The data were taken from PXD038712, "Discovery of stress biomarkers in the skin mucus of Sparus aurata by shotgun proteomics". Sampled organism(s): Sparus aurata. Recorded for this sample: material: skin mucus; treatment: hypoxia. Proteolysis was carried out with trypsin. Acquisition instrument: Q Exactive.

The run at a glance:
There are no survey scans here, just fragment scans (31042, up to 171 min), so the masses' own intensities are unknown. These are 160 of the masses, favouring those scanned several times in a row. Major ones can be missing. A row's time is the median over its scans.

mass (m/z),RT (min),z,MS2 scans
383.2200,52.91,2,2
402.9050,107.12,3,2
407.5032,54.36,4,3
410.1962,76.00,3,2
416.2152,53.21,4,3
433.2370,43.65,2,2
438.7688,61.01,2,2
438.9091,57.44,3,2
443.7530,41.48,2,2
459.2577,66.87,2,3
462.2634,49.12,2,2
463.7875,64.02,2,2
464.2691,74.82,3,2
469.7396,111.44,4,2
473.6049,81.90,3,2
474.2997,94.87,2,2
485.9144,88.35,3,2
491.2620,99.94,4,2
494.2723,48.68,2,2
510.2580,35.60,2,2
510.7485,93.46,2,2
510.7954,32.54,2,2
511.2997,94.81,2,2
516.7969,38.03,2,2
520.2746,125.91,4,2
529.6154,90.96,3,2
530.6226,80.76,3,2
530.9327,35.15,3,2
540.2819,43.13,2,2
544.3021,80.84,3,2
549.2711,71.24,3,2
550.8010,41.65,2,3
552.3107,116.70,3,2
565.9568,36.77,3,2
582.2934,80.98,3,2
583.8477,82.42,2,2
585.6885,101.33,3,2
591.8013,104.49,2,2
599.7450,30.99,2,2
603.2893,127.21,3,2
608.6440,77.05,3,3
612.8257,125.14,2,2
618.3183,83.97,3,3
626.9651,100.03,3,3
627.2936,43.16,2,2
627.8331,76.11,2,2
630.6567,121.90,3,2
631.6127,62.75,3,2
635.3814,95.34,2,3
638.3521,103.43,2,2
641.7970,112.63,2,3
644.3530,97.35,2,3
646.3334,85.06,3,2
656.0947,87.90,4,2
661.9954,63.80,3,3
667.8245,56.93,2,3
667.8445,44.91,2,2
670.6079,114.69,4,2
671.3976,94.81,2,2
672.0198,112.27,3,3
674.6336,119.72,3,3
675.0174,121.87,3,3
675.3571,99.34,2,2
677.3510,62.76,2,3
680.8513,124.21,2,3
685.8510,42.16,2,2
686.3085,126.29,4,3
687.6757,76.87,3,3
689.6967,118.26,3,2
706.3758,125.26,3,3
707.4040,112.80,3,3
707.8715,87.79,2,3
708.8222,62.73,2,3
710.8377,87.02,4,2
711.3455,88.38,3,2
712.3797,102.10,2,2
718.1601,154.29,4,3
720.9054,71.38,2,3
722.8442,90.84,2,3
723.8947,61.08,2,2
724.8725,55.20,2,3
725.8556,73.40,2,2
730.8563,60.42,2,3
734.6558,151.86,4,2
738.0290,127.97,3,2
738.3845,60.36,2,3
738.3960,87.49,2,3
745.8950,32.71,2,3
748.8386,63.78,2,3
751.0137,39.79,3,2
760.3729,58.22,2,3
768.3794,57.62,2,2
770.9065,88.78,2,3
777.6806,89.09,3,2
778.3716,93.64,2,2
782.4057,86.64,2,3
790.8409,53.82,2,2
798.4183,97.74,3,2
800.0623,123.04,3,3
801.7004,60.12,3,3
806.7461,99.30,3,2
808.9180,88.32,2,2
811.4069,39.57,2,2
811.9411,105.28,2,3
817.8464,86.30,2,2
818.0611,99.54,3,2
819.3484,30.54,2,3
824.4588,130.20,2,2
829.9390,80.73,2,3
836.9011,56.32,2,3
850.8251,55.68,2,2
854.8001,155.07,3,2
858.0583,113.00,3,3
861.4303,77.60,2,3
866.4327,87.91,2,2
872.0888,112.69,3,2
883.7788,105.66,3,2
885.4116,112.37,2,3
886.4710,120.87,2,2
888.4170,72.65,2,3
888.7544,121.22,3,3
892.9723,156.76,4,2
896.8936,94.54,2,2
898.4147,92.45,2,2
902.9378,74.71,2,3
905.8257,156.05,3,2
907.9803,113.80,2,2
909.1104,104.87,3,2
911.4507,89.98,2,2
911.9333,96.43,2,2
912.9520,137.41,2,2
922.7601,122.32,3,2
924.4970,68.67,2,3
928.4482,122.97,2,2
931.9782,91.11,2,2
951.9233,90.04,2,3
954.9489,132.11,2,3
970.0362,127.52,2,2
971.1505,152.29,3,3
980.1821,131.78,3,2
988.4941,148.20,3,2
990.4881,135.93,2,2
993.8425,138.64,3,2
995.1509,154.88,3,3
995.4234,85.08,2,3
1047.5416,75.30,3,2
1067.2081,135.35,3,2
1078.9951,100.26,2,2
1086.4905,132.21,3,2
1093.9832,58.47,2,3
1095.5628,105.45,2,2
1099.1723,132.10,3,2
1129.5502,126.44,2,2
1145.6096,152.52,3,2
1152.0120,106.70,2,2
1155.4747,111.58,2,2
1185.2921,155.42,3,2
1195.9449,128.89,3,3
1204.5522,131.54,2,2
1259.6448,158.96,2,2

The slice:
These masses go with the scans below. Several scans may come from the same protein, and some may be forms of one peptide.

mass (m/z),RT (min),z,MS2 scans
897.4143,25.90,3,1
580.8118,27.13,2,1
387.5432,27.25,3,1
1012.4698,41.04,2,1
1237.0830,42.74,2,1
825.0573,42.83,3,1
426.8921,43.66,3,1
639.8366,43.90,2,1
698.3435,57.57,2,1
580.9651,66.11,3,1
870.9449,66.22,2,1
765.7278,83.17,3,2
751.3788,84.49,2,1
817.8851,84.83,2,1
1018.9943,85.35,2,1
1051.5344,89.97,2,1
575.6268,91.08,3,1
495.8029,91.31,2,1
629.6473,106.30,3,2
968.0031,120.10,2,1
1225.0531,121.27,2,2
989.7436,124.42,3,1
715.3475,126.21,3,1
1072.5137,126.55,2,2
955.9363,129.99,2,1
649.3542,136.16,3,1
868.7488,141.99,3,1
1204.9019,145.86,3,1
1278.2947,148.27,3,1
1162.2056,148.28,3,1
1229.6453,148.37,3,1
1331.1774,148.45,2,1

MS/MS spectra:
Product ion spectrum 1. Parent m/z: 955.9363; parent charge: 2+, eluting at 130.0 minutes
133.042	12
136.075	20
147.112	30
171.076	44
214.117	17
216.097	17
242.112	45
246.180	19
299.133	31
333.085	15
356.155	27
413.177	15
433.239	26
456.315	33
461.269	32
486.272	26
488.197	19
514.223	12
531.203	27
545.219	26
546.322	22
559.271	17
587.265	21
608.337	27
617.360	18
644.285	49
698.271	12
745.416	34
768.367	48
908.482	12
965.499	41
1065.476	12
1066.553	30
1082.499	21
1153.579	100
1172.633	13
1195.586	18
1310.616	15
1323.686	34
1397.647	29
Proposed peptide: (ac)-AGAGGGTSDLQWC(cam)FSQVK (confident, 99%)
Explained peaks: 133.042 = C(cam) immonium; 147.112 = y1; 171.076 = b2; 214.117 = a3; 216.097 = internal-SQ; 242.112 = b3; 246.180 = y2; 299.133 = b4; 356.155 = b5; 413.177 = b6; 461.269 = y4; 514.223 = b7; 608.337 = y5; 698.271 = b9-H2O; 768.367 = y6; 1065.476 = y8-NH3; 1082.499 = y8; 1195.586 = y9; 1310.616 = y10; 1397.647 = y11

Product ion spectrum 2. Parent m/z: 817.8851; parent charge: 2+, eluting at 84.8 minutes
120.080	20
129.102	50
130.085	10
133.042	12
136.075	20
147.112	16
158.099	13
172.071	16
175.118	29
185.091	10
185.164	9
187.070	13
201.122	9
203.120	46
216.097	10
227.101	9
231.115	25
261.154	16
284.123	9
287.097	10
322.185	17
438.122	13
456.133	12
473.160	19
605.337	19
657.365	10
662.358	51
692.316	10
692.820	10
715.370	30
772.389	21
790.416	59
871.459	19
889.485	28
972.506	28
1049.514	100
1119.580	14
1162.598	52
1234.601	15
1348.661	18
Proposed peptide: NGDGEIC(cam)VQGPSVFR (confident, 99%)
Explained peaks: 120.080 = F immonium; 133.042 = C(cam) immonium; 172.071 = b2; 175.118 = y1; 185.091 = internal-PS; 187.070 = internal-GE; 287.097 = b3; 322.185 = y2; 456.133 = b5-NH3; 473.160 = b5; 605.337 = y5; 662.358 = y6; 790.416 = y7; 889.485 = y8; 1049.514 = y9; 1162.598 = y10; 1348.661 = y12

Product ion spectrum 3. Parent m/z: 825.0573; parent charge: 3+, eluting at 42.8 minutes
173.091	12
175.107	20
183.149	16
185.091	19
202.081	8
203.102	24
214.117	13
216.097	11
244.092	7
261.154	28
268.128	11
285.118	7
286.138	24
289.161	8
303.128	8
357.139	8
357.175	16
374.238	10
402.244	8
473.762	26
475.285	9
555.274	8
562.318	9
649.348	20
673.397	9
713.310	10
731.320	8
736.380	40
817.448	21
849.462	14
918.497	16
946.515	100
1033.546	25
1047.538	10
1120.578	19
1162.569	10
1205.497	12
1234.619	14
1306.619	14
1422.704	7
Proposed peptide: TTTASDTASNTSTNSSPLSSSTINK (confident, 99%)
Explained peaks: 173.091 = internal-TA; 175.107 = a2; 185.091 = b2-H2O; 202.081 = internal-SN; 203.102 = b2; 216.097 = internal-NT; 261.154 = y2; 285.118 = internal-SNT-H2O; 286.138 = b3-H2O; 303.128 = internal-SNT; 357.175 = b4-H2O; 374.238 = y3; 473.762 = y9(2+); 475.285 = y4; 562.318 = y5; 649.348 = y6; 731.320 = b8-H2O; 736.380 = y7; 849.462 = y8; 946.515 = y9; 1033.546 = y10; 1120.578 = y11; 1234.619 = y12; 1422.704 = y14

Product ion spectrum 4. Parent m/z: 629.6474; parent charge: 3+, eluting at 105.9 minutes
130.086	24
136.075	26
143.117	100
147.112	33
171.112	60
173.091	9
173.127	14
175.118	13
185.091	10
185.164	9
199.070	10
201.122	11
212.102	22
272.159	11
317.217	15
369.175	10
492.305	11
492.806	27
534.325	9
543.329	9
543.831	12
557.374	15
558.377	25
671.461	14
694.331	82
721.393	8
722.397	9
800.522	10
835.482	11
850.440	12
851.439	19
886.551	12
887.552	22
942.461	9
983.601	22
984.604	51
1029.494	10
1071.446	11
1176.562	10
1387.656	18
Proposed peptide: GLESIPNFYYRDDGLK (probable, 90%)
Explained peaks: 130.086 = y1-NH3; 136.075 = Y immonium; 143.117 = a2; 147.112 = y1; 171.112 = b2; 173.127 = internal-SI-CO; 201.122 = internal-SI; 212.102 = internal-PN; 272.159 = a3; 317.217 = y3; 369.175 = b4-H2O; 694.331 = y11(2+); 1029.494 = y8; 1176.562 = y9; 1387.656 = y11

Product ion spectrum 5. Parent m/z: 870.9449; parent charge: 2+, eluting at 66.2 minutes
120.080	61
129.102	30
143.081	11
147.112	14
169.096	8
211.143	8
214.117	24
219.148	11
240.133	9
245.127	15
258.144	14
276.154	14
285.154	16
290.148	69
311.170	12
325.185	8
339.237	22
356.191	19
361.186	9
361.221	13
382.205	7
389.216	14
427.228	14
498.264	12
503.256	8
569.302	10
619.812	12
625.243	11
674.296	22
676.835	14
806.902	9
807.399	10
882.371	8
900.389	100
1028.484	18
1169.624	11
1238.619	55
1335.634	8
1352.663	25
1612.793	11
Proposed peptide: AAFVNPLKPEGPEDEK (confident, 99%)
Explained peaks: 120.080 = F immonium; 129.102 = y1-H2O; 143.081 = b2; 147.112 = y1; 211.143 = internal-PL; 214.117 = internal-VN; 258.144 = y2-H2O; 276.154 = y2; 290.148 = b3; 311.170 = internal-VNP; 325.185 = internal-NPL; 339.237 = internal-PLK; 361.186 = internal-FVN; 361.221 = a4; 389.216 = b4; 503.256 = b5; 619.812 = y11(2+); 625.243 = internal-PEGPED; 674.296 = y6; 676.835 = y12(2+); 882.371 = y8-H2O; 900.389 = y8; 1028.484 = y9; 1238.619 = y11; 1335.634 = y12-NH3; 1352.663 = y12

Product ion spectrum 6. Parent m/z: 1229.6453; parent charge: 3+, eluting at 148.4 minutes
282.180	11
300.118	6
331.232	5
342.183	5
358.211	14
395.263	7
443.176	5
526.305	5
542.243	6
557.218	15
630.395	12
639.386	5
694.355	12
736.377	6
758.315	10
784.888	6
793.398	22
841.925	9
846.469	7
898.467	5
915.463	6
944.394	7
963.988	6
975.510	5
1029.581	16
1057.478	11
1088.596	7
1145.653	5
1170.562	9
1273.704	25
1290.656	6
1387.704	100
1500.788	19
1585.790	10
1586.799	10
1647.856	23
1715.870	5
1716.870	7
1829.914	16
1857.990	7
Proposed peptide: LMPIAIQLHQQPSEENPIFLPSDLETDWLLAK (confident, 99%)
Explained peaks: 282.180 = internal-PIA; 300.118 = internal-PSD; 331.232 = y3; 342.183 = b3; 358.211 = internal-PIF; 395.263 = internal-PIAI; 443.176 = internal-PSEE; 526.305 = b5; 542.243 = internal-PSDLE; 557.218 = internal-PSEEN; 630.395 = y5; 639.386 = b6; 694.355 = y12(2+); 846.469 = y7; 915.463 = b16(2+); 963.988 = b17(2+); 975.510 = y8; 1088.596 = y9; 1145.653 = b10; 1273.704 = b11; 1290.656 = y11; 1387.704 = y12; 1500.788 = y13; 1647.856 = y14; 1715.870 = b15; 1716.870 = b15 iso1; 1829.914 = b16; 1857.990 = y16

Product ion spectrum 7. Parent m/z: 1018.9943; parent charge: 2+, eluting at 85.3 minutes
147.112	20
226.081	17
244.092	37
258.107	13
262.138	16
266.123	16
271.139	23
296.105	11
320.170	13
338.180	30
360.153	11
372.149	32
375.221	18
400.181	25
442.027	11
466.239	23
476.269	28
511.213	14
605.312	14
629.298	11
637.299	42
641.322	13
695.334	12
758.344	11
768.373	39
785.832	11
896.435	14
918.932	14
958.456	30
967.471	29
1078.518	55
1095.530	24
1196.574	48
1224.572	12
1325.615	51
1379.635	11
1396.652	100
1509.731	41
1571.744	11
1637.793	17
Proposed peptide: GVNEQLAETQAQYETLDK (confident, 99%)
Explained peaks: 147.112 = y1; 226.081 = internal-NE-H2O; 244.092 = internal-NE; 258.107 = internal-EQ; 262.138 = y2; 271.139 = b3; 372.149 = internal-NEQ; 375.221 = y3; 400.181 = b4; 476.269 = y4; 511.213 = b5-NH3; 605.312 = y5; 641.322 = b6; 695.334 = b7-NH3; 768.373 = y6; 896.435 = y7; 967.471 = y8; 1095.530 = y9; 1196.574 = y10; 1325.615 = y11; 1379.635 = y12-NH3; 1396.652 = y12; 1509.731 = y13; 1637.793 = y14

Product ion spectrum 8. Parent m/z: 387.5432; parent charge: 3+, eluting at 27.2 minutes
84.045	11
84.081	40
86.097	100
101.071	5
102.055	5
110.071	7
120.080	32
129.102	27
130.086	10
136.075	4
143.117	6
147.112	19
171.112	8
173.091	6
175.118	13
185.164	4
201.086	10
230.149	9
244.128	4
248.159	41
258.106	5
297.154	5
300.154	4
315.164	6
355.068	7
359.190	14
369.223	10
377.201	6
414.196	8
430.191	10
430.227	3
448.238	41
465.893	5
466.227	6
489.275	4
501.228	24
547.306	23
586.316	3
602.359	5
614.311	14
Proposed peptide: DKADALVAETK (confident, 99%)
Explained peaks: 84.045 = E-H2O immonium; 84.081 = K-NH3 immonium; 86.097 = L/I immonium; 102.055 = E immonium; 129.102 = y1-H2O; 130.086 = y1-NH3; 143.117 = internal-VA-CO; 147.112 = y1; 171.112 = internal-VA; 173.091 = internal-AE-CO; 201.086 = internal-AE; 230.149 = y2-H2O; 244.128 = b2; 248.159 = y2; 258.106 = internal-ADA; 297.154 = b3-H2O; 300.154 = internal-DAL; 315.164 = b3; 359.190 = y3-H2O; 377.201 = y3; 430.191 = b4; 430.227 = y4-H2O; 448.238 = y4; 501.228 = b5; 547.306 = y5; 586.316 = a6; 614.311 = b6

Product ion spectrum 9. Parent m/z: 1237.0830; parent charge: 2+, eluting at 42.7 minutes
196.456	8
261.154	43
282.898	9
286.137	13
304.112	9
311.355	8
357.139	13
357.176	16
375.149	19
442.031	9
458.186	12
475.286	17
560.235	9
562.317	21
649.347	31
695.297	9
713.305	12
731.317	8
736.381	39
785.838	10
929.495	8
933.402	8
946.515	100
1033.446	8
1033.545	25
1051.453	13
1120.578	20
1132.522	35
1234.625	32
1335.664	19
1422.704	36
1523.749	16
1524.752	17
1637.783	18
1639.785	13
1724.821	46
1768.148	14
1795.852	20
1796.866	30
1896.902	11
Same neutral mass as scan 3, at another charge and at about the same time. Shared peaks include that scan's y5, y6, y7, y9, y10, y11, y12 and y14.
Proposed peptide: TTTASDTASNTSTNSSPLSSSTINK (confident, 99%)
Explained peaks: 261.154 = y2; 286.137 = b3-H2O; 304.112 = internal-SDT; 357.176 = b4-H2O; 375.149 = internal-TASD; 475.286 = y4; 562.317 = y5; 649.347 = y6; 731.317 = b8-H2O; 736.381 = y7; 929.495 = y9-NH3; 946.515 = y9; 1033.446 = b11-H2O; 1033.545 = y10; 1051.453 = b11; 1120.578 = y11; 1234.625 = y12; 1335.664 = y13; 1422.704 = y14; 1523.749 = y15; 1524.752 = y15 iso1; 1637.783 = y16; 1724.821 = y17; 1795.852 = y18; 1796.866 = y18 iso1; 1896.902 = y19

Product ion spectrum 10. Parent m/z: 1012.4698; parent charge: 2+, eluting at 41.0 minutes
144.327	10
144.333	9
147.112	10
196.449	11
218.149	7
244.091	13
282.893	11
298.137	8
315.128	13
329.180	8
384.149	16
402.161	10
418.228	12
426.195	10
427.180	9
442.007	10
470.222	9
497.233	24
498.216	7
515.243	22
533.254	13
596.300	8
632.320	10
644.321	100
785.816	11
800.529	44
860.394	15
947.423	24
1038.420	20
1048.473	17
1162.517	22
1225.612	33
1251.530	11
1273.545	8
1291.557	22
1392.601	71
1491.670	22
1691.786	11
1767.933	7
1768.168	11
Proposed peptide: SSSASLVTENTSSEPEAEAK (confident, 99%)
Explained peaks: 147.112 = y1; 218.149 = y2; 244.091 = b3-H2O; 298.137 = internal-PEA; 315.128 = b4-H2O; 329.180 = y3-H2O; 402.161 = b5-H2O; 418.228 = y4; 427.180 = internal-EPEA; 498.216 = internal-PEAEA; 515.243 = b6-H2O; 533.254 = b6; 632.320 = b7; 644.321 = y6; 860.394 = y8; 947.423 = y9; 1048.473 = y10; 1162.517 = y11; 1273.545 = y12-H2O; 1291.557 = y12; 1392.601 = y13; 1491.670 = y14; 1691.786 = y16

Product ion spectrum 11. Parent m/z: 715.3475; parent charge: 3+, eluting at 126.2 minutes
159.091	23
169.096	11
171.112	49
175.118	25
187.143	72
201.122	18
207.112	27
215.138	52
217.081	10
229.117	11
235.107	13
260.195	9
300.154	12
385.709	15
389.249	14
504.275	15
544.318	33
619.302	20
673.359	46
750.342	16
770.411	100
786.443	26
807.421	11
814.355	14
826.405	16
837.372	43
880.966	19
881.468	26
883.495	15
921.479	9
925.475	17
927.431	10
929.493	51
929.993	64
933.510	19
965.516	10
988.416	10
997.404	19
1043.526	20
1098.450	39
Proposed peptide: SFSEVTYSSLC(cam)LPENIAAR (confident, 99%)
Explained peaks: 175.118 = y1; 207.112 = a2; 235.107 = b2; 385.709 = y7(2+); 544.318 = y5; 673.359 = y6; 770.411 = y7; 814.355 = b7; 883.495 = y8; 988.416 = b9; 1043.526 = y9

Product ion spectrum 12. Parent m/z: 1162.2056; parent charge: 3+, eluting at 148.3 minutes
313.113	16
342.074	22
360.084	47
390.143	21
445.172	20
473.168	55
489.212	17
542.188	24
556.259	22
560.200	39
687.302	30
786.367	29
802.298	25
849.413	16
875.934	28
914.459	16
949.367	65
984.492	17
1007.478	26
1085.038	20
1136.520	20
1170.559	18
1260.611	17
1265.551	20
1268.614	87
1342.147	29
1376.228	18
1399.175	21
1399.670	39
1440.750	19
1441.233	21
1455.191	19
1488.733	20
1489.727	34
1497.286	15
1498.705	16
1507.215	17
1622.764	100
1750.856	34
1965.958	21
Proposed peptide: C(pyrocam)SELSQNFPVTEEMVKPFLEEGTSLQNEMK (possible, 40%)
Explained peaks: 342.074 = b3-H2O; 360.084 = b3; 445.172 = a4; 473.168 = b4; 542.188 = b5-H2O; 556.259 = internal-PVTEE; 560.200 = b5; 687.302 = internal-PVTEEM; 802.298 = b7; 849.413 = y7; 875.934 = y15(2+); 949.367 = b8; 1007.478 = y9; 1136.520 = y10; 1170.559 = y20(2+); 1265.551 = y11; 1268.614 = y22(2+); 1342.147 = y23(2+); 1399.175 = y24(2+); 1399.670 = y24(2+) iso1; 1622.764 = y14; 1750.856 = y15

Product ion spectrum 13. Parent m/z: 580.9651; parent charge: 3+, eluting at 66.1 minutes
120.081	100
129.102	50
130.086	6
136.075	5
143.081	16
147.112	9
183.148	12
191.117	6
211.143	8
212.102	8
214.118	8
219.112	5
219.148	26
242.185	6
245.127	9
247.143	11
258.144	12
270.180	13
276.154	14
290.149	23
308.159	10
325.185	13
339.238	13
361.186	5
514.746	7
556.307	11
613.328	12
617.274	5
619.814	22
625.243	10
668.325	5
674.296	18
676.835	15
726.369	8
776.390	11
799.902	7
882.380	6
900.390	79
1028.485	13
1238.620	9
The same neutral mass as scan 5, in a different charge state and at about the same time. Recurring here: scan 5's y1, y2, y6, y8, y9, y11, y11(2+) and y12(2+).
Proposed peptide: AAFVNPLKPEGPEDEK (confident, 99%)
Explained peaks: 120.081 = F immonium; 129.102 = y1-H2O; 130.086 = y1-NH3; 143.081 = b2; 147.112 = y1; 183.148 = internal-PL-CO; 191.117 = internal-AF-CO; 211.143 = internal-PL; 212.102 = internal-NP; 214.118 = internal-VN; 219.112 = internal-AF; 219.148 = internal-FV-CO; 242.185 = internal-LK; 247.143 = internal-FV; 258.144 = y2-H2O; 276.154 = y2; 290.149 = b3; 325.185 = internal-NPL; 339.238 = internal-PLK; 361.186 = internal-FVN; 514.746 = y9(2+); 617.274 = y5; 619.814 = y11(2+); 625.243 = internal-PEGPED; 668.325 = y12-NH3(2+); 674.296 = y6; 676.835 = y12(2+); 726.369 = y13(2+); 799.902 = y14(2+); 882.380 = y8-H2O; 900.390 = y8; 1028.485 = y9; 1238.620 = y11

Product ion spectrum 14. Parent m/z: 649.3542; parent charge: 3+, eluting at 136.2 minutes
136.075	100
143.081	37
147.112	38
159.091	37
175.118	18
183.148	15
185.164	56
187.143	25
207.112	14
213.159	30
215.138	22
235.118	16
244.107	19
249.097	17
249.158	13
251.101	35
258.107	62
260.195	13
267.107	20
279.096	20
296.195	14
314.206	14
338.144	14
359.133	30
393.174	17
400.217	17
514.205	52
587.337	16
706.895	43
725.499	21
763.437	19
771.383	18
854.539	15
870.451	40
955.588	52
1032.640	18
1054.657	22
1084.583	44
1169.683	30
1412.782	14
Proposed peptide: AADYLGWDVTELRPVLK (probable, 90%)
Explained peaks: 136.075 = Y immonium; 143.081 = b2; 147.112 = y1; 159.091 = W immonium; 185.164 = internal-VL-CO; 213.159 = internal-VL; 244.107 = internal-GW; 251.101 = internal-DY-CO; 258.107 = b3; 260.195 = y2; 279.096 = internal-DY; 359.133 = internal-GWD; 706.895 = y12(2+); 725.499 = y6; 763.437 = y13(2+); 854.539 = y7; 955.588 = y8; 1054.657 = y9; 1169.683 = y10; 1412.782 = y12

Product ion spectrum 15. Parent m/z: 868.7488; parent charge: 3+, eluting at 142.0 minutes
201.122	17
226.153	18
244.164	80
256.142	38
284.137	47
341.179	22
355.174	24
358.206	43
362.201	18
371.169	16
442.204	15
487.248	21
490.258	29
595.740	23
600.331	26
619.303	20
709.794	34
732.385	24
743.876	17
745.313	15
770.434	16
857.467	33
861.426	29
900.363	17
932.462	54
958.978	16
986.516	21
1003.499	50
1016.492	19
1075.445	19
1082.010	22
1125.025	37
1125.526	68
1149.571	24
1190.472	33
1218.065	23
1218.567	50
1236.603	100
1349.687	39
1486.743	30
Proposed peptide: unassigned

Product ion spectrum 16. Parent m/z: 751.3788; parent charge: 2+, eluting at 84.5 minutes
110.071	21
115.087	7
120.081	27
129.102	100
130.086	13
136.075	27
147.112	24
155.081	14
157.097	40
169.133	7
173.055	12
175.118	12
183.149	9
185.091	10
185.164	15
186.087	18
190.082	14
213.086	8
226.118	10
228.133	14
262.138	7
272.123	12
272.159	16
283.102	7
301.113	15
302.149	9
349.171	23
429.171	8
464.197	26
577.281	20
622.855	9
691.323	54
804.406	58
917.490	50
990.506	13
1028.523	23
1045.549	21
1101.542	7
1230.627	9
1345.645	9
Proposed peptide: GVDGQQLLNLDSDK (confident, 99%)
Explained peaks: 129.102 = a2; 130.086 = y1-NH3; 147.112 = y1; 157.097 = b2; 173.055 = internal-DG; 186.087 = internal-GQ; 228.133 = internal-LN; 262.138 = y2; 272.123 = b3; 301.113 = internal-DGQ; 349.171 = y3; 429.171 = internal-DGQQ; 464.197 = y4; 577.281 = y5; 691.323 = y6; 804.406 = y7; 917.490 = y8; 1028.523 = y9-NH3; 1045.549 = y9; 1230.627 = y11; 1345.645 = y12

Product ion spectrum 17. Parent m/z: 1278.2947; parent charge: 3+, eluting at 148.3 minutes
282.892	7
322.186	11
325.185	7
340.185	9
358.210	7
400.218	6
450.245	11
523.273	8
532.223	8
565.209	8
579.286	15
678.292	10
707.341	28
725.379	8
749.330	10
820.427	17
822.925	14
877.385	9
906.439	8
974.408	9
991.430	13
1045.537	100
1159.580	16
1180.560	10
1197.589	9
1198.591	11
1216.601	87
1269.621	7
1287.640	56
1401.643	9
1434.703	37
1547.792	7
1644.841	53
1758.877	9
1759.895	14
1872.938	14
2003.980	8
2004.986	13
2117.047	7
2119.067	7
Proposed peptide: no peptide assigned

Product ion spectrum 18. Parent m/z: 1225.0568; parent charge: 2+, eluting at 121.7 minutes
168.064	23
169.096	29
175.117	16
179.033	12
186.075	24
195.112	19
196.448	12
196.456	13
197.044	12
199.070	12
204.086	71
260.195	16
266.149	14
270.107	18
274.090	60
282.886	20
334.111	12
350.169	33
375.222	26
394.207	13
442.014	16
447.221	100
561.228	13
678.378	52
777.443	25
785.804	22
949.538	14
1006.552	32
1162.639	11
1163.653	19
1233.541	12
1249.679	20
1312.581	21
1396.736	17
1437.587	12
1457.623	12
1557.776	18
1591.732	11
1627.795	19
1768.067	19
Proposed peptide: TTC(cam)ESGEQC(cam)FSGVGTAVGFVDIK (probable, 90%)
Explained peaks: 260.195 = y2; 375.222 = y3; 678.378 = y6; 777.443 = y7; 949.538 = y9; 1006.552 = y10; 1162.639 = y12; 1249.679 = y13; 1396.736 = y14

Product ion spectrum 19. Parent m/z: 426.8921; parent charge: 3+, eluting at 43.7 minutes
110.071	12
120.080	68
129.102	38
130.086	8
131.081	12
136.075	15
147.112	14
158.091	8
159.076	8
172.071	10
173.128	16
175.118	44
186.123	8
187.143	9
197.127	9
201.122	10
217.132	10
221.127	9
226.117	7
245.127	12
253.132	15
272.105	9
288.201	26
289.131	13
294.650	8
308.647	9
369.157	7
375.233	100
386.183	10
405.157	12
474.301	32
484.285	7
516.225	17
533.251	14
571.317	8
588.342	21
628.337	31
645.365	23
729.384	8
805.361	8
Proposed peptide: KC(cam)PFTGNVSIR (confident, 99%)
Explained peaks: 120.080 = F immonium; 131.081 = internal-TG-CO; 158.091 = y1-NH3; 159.076 = internal-TG; 172.071 = internal-GN; 173.128 = internal-SI-CO; 175.118 = y1; 201.122 = internal-SI; 217.132 = internal-PF-CO; 245.127 = internal-PF; 272.105 = b2-NH3; 288.201 = y2; 289.131 = b2; 308.647 = b5-H2O(2+); 369.157 = b3-NH3; 375.233 = y3; 386.183 = b3; 405.157 = internal-C(cam)PF; 474.301 = y4; 516.225 = b4-NH3; 533.251 = b4; 571.317 = y5-NH3; 588.342 = y5; 628.337 = y6-NH3; 645.365 = y6; 729.384 = y7-NH3; 805.361 = b7

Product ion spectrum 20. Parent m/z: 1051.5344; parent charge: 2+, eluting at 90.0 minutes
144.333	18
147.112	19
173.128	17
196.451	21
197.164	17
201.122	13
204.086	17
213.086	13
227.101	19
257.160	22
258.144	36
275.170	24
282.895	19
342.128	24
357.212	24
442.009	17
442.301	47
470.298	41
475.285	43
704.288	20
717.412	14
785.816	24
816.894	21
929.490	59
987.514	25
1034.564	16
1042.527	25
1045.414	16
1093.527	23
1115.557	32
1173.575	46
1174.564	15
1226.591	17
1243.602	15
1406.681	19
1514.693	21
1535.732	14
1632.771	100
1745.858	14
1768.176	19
Proposed peptide: KIDLPEYQGEPDEISIQK (confident, 99%)
Explained peaks: 147.112 = y1; 173.128 = internal-IS-CO; 201.122 = internal-IS; 213.086 = internal-PD; 227.101 = internal-PE; 257.160 = y2-H2O; 258.144 = y2-NH3; 275.170 = y2; 342.128 = internal-EPD; 357.212 = b3; 442.301 = a4; 470.298 = b4; 475.285 = y4; 704.288 = internal-PEYQGE; 717.412 = y6; 816.894 = y14(2+); 929.490 = y8; 987.514 = b8; 1042.527 = prec-H2O(2+); 1115.557 = y10; 1173.575 = b10; 1226.591 = y11-NH3; 1243.602 = y11; 1406.681 = y12; 1514.693 = b13; 1535.732 = y13; 1632.771 = y14; 1745.858 = y15

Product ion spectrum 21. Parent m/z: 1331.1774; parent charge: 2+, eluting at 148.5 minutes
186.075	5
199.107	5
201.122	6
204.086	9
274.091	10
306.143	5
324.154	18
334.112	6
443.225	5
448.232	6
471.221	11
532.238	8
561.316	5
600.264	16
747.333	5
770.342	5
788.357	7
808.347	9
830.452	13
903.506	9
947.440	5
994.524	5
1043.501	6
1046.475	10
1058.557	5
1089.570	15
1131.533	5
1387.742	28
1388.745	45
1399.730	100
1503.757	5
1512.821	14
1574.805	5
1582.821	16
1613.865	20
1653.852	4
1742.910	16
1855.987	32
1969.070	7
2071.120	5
Proposed peptide: GQSSMTTILETLPNVGETAGLIAMAR (probable, 90%)
Explained peaks: 448.232 = y4; 561.316 = y5; 788.357 = b8-H2O; 903.506 = y9; 1089.570 = y11; 1131.533 = b11-H2O; 1399.730 = y14; 1512.821 = y15; 1613.865 = y16; 1742.910 = y17; 1855.987 = y18; 1969.070 = y19

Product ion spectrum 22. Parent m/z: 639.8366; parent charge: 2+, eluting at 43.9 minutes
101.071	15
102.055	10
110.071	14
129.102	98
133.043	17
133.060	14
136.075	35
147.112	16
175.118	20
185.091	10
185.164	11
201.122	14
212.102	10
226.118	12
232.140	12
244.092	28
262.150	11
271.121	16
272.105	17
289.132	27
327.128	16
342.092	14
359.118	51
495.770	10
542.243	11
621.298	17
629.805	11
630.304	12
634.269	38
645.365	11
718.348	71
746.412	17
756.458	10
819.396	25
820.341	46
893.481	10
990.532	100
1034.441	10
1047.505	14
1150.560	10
Same neutral mass as scan 19, at another charge and at about the same time. Shared peaks include scan 19's b2, y1 and y6.
Proposed peptide: KC(cam)PFTGNVSIR (confident, 99%)
Explained peaks: 133.043 = C(cam) immonium; 175.118 = y1; 271.121 = b2-H2O; 272.105 = b2-NH3; 289.132 = b2; 495.770 = y9(2+); 645.365 = y6; 746.412 = y7; 893.481 = y8; 990.532 = y9; 1150.560 = y10

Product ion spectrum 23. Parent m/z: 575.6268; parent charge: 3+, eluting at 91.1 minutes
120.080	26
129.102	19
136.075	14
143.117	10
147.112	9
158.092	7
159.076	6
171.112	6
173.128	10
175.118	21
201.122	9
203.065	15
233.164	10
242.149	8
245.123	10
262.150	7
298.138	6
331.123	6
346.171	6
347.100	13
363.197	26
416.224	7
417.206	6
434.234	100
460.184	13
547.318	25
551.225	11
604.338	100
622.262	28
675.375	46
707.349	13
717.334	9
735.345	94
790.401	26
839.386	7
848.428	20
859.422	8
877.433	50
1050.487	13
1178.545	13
Proposed peptide: KFC(cam)DALISDAGIATSR (confident, 99%)
Explained peaks: 120.080 = F immonium; 143.117 = internal-GI-CO; 158.092 = y1-NH3; 171.112 = internal-GI; 173.128 = internal-IS-CO; 175.118 = y1; 201.122 = internal-IS; 203.065 = internal-SD; 242.149 = internal-AGI; 245.123 = y2-NH3; 262.150 = y2; 331.123 = internal-SDAG; 346.171 = y3-NH3; 347.100 = internal-C(cam)DA; 363.197 = y3; 416.224 = y4-H2O; 417.206 = y4-NH3; 434.234 = y4; 460.184 = internal-C(cam)DAL; 547.318 = y5; 551.225 = b4; 604.338 = y6; 622.262 = b5; 675.375 = y7; 707.349 = a6; 717.334 = b6-H2O; 735.345 = b6; 790.401 = y8; 848.428 = b7; 859.422 = y9-H2O; 877.433 = y9; 1050.487 = b9; 1178.545 = b11

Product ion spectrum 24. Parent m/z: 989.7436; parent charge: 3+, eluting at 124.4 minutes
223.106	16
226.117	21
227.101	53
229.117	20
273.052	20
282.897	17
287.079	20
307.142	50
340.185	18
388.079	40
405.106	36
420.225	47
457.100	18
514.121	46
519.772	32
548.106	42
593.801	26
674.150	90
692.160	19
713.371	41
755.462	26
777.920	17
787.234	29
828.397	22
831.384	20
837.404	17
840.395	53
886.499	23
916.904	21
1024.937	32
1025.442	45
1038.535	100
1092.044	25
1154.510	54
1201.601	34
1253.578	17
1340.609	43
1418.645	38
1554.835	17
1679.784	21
Proposed peptide: none found

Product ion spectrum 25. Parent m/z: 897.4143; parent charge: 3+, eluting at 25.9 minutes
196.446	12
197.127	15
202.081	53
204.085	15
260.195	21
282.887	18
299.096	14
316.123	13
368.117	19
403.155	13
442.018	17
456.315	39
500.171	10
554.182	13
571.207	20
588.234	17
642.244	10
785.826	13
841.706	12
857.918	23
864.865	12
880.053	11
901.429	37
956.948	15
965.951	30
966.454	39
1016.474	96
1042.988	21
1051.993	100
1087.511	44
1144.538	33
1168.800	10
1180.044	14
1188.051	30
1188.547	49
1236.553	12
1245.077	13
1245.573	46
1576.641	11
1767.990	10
Proposed peptide: NSNSNAATESSESRAQENNENPVIK (probable, 90%)
Explained peaks: 197.127 = internal-PV; 202.081 = b2; 260.195 = y2; 299.096 = b3-NH3; 316.123 = b3; 403.155 = b4; 456.315 = y4; 500.171 = b5-NH3; 571.207 = b6-NH3; 588.234 = b6; 642.244 = b7-NH3; 857.918 = y15(2+); 901.429 = y16(2+); 956.948 = y17-H2O(2+); 965.951 = y17(2+); 966.454 = y17(2+) iso1; 1016.474 = y18(2+); 1042.988 = y19-H2O(2+); 1051.993 = y19(2+); 1087.511 = y20(2+); 1144.538 = y21(2+); 1188.051 = y22(2+); 1188.547 = y22(2+) iso1; 1236.553 = y23-NH3(2+); 1245.077 = y23(2+)

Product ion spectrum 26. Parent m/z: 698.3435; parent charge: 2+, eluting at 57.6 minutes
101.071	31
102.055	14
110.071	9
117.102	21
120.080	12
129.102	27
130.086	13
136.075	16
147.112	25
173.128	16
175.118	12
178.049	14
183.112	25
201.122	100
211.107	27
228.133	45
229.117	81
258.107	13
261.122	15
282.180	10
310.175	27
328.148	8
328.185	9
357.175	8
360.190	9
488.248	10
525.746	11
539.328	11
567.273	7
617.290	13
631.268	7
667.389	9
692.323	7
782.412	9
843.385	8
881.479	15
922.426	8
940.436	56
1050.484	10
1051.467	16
Proposed peptide: TKPEPPEETDPR (probable, 90%)
Explained peaks: 102.055 = E immonium; 175.118 = y1; 310.175 = b3-NH3; 488.248 = y4; 617.290 = y5; 843.385 = y7; 922.426 = y8-H2O; 940.436 = y8; 1051.467 = y9-H2O
Likely co-fragmented peptide: GSLGTVVDQPAPVR, 2+, precursor 698.38. Ions: 539.328 = y5; 667.389 = y6; 782.412 = y7; 881.479 = y8

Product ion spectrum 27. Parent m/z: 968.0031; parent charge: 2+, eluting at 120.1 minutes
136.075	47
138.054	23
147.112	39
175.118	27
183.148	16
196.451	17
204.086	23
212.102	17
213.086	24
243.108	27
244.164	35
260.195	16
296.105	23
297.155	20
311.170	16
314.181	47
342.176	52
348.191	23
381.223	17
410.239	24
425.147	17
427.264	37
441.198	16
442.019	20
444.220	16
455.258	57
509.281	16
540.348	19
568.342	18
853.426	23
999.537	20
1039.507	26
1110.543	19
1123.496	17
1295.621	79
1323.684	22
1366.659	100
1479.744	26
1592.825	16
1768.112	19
Proposed peptide: no peptide assigned

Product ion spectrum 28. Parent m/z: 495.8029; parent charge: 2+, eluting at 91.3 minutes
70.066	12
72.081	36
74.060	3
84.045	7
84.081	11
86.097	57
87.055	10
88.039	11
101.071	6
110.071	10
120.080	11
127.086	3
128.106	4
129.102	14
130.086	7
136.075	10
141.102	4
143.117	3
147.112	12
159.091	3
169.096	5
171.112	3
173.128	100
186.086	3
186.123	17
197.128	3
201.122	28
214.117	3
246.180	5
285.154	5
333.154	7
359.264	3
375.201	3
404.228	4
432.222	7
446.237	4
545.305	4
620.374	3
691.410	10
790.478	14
Proposed peptide: SIVANFIVK (likely, 65%); or SLVANFIVK (unlikely, 30%)
Explained peaks for the first candidate: 72.081 = V immonium; 84.081 = K-NH3 immonium; 86.097 = L/I immonium; 87.055 = N immonium; 120.080 = F immonium; 129.102 = y1-H2O; 130.086 = y1-NH3; 143.117 = internal-VA-CO; 147.112 = y1; 171.112 = internal-VA; 173.128 = a2; 186.086 = internal-AN; 201.122 = b2; 246.180 = y2; 285.154 = internal-VAN; 333.154 = internal-ANF; 359.264 = y3; 375.201 = internal-NFI; 432.222 = internal-VANF; 446.237 = internal-ANFI; 620.374 = y5; 691.410 = y6; 790.478 = y7

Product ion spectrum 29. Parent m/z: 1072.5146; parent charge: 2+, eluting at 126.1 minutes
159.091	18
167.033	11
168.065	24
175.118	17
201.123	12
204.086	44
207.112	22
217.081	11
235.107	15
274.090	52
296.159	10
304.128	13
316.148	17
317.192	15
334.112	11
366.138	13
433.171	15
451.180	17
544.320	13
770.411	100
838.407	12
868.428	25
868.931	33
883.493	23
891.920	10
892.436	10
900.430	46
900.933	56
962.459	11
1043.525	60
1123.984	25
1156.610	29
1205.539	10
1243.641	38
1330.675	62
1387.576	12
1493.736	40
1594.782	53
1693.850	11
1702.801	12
The same neutral mass as scan 11, in a different charge state and at about the same time. Recurring here: scan 11's b2, y1, y5, y7, y8 and y9.
Proposed peptide: SFSEVTYSSLC(cam)LPENIAAR (probable, 90%)
Explained peaks: 175.118 = y1; 201.123 = internal-VT; 207.112 = a2; 217.081 = internal-SE; 235.107 = b2; 304.128 = b3-H2O; 316.148 = internal-SEV; 317.192 = y3; 433.171 = b4-H2O; 451.180 = b4; 544.320 = y5; 770.411 = y7; 883.493 = y8; 1043.525 = y9; 1156.610 = y10; 1243.641 = y11; 1330.675 = y12; 1493.736 = y13; 1594.782 = y14; 1693.850 = y15

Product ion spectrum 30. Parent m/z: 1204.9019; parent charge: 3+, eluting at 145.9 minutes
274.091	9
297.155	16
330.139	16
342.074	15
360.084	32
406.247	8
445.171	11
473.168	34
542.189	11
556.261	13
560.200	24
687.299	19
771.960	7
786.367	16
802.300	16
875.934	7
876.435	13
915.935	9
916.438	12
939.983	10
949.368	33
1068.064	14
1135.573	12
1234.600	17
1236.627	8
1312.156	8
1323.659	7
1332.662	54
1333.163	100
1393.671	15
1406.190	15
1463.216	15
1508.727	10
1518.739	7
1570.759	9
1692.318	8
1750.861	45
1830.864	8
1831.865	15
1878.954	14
Proposed peptide: C(pyrocam)SELSQNFPVTEEMVKPFLEEGTSLQNEMKK (possible, 40%)
Explained peaks: 330.139 = internal-SQN; 342.074 = b3-H2O; 360.084 = b3; 406.247 = y3; 445.171 = a4; 473.168 = b4; 542.189 = b5-H2O; 556.261 = internal-PVTEE; 560.200 = b5; 687.299 = internal-PVTEEM; 802.300 = b7; 875.934 = y15(2+); 876.435 = y15(2+) iso1; 939.983 = y16(2+); 949.368 = b8; 1135.573 = y10; 1234.600 = y21(2+); 1323.659 = y23-H2O(2+); 1332.662 = y23(2+); 1333.163 = y23(2+) iso1; 1406.190 = y24(2+); 1463.216 = y25(2+); 1518.739 = y26-NH3(2+); 1570.759 = y27(2+); 1750.861 = y15; 1878.954 = y16

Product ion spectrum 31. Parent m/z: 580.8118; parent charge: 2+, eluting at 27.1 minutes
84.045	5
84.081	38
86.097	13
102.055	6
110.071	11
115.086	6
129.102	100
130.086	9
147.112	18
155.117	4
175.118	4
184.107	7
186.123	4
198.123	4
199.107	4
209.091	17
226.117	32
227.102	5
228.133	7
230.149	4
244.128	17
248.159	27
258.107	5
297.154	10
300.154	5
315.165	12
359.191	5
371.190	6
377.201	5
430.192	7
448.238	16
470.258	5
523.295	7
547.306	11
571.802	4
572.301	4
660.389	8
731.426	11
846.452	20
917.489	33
The same neutral mass as scan 8, in a different charge state and at about the same time. Recurring here: that scan's b2, b3, b4, y1, y2, y3, y4 and y5.
Proposed peptide: DKADALVAETK (confident, 99%)
Explained peaks: 84.045 = E-H2O immonium; 84.081 = K-NH3 immonium; 86.097 = L/I immonium; 102.055 = E immonium; 129.102 = y1-H2O; 130.086 = y1-NH3; 147.112 = y1; 226.117 = b2-H2O; 227.102 = b2-NH3; 230.149 = y2-H2O; 244.128 = b2; 248.159 = y2; 258.107 = internal-ADA; 297.154 = b3-H2O; 300.154 = internal-DAL; 315.165 = b3; 359.191 = y3-H2O; 371.190 = internal-ADAL; 377.201 = y3; 430.192 = b4; 448.238 = y4; 523.295 = y10(2+); 547.306 = y5; 571.802 = prec-H2O(2+); 572.301 = prec-NH3(2+); 660.389 = y6; 731.426 = y7; 846.452 = y8; 917.489 = y9

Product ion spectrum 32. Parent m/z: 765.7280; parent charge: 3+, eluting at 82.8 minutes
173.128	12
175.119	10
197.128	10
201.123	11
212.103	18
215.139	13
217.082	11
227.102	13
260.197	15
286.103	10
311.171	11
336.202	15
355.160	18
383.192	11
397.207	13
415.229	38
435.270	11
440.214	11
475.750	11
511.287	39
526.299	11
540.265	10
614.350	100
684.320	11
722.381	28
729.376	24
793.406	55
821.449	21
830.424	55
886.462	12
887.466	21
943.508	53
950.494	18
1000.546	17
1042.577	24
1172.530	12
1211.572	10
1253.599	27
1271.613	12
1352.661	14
Proposed peptide: KPEGVPNVESSEVITDPEQLK (confident, 99%)
Explained peaks: 197.128 = internal-VP; 212.103 = internal-PN; 215.139 = internal-IT; 217.082 = internal-ES; 227.102 = internal-PE; 260.197 = y2; 311.171 = internal-VPN; 355.160 = internal-PEQ; 383.192 = internal-PEGV; 440.214 = internal-PNVE; 475.750 = b9(2+); 511.287 = b5; 614.350 = y5; 722.381 = b7; 729.376 = y6; 821.449 = b8; 830.424 = y7; 943.508 = y8; 950.494 = b9; 1042.577 = y9; 1253.599 = b12; 1352.661 = b13

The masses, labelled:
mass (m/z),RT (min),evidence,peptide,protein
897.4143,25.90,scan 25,NSNSNAATESSESRAQENNENPVIK,PDS5A
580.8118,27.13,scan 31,DKADALVAETK,PYD and CARD domain containing (A0A671Y314)
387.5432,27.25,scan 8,DKADALVAETK,PYD and CARD domain containing (A0A671Y314)
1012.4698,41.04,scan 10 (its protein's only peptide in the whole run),SSSASLVTENTSSEPEAEAK,SELENOM (rests on one peptide)
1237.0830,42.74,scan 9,TTTASDTASNTSTNSSPLSSSTINK,PDS5A
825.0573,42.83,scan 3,TTTASDTASNTSTNSSPLSSSTINK,PDS5A
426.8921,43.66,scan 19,KC(cam)PFTGNVSIR,RPS11
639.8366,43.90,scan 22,KC(cam)PFTGNVSIR,RPS11
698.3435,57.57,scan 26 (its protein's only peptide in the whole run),TKPEPPEETDPR,TRPM1 (rests on one peptide)
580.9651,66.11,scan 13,AAFVNPLKPEGPEDEK,ACOT9
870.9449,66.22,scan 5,AAFVNPLKPEGPEDEK,ACOT9
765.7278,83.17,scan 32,KPEGVPNVESSEVITDPEQLK,DGKA
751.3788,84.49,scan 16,GVDGQQLLNLDSDK,ppp1r9ala
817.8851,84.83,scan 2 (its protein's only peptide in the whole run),NGDGEIC(cam)VQGPSVFR,acsl2 (rests on one peptide)
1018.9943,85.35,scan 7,GVNEQLAETQAQYETLDK,ppp1r9ala
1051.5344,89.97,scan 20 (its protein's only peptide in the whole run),KIDLPEYQGEPDEISIQK,ITPA (rests on one peptide)
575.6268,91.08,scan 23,KFC(cam)DALISDAGIATSR,PYD and CARD domain containing (A0A671Y314)
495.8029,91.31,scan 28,SIVANFIVK (I or L uncertain),PDS5A
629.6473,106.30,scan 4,GLESIPNFYYRDDGLK,Si:dkey-17e16.9 (A0A671WXM6)
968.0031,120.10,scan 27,not assigned,-
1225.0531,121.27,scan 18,TTC(cam)ESGEQC(cam)FSGVGTAVGFVDIK,spaca4l
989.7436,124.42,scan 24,not assigned,-
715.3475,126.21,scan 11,SFSEVTYSSLC(cam)LPENIAAR,Si:dkey-17e16.9 (A0A671WXM6)
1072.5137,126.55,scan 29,SFSEVTYSSLC(cam)LPENIAAR,Si:dkey-17e16.9 (A0A671WXM6)
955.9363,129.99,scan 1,(ac)-AGAGGGTSDLQWC(cam)FSQVK,Serine/threonine-protein phosphatase 2A 55 kDa regulatory subunit B (A0A671XV86)
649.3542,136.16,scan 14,AADYLGWDVTELRPVLK,DGKA
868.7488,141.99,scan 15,not assigned,-
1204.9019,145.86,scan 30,C(pyrocam)SELSQNFPVTEEMVKPFLEEGTSLQNEMKK (only a guess),"Si:dkey-17e16.9 (A0A671WXM6), if the peptide is right"
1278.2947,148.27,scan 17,not assigned,-
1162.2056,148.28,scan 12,C(pyrocam)SELSQNFPVTEEMVKPFLEEGTSLQNEMK (only a guess),"Si:dkey-17e16.9 (A0A671WXM6), if the peptide is right"
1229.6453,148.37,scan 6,LMPIAIQLHQQPSEENPIFLPSDLETDWLLAK,Si:dkey-17e16.9 (A0A671WXM6)
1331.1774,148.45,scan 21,GQSSMTTILETLPNVGETAGLIAMAR,Si:dkey-17e16.9 (A0A671WXM6)

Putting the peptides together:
- Scans 3, 9, 25 and 28: 3 peptides of PDS5 cohesin associated factor A (PDS5A, A0A671TFZ7). These scans cover residues 789-797 and 1151-1200 of its 1367 residues.
- Scans 4, 6, 11, 21 and 29: 4 peptides of Si:dkey-17e16.9 (LOC115573718, A0A671WXM6). These scans cover residues 294-325, 402-436 and 540-565 of its 633 residues. Scans 12 and 30 may belong here too.
- Scans 7 and 16: 2 peptides of Neurabin-1 (ppp1r9ala, A0A671YJA8). These scans cover residues 915-932 and 1392-1405 of its 1459 residues.
- Scans 8, 23 and 31: 2 peptides of PYD and CARD domain containing (LOC115567534, A0A671Y314). These scans cover residues 24-39 and 76-86 of its 197 residues.
- Scans 14 and 32: 2 peptides of Diacylglycerol kinase (DGKA, A0A671YK00). These scans cover residues 152-168 and 610-630 of its 721 residues.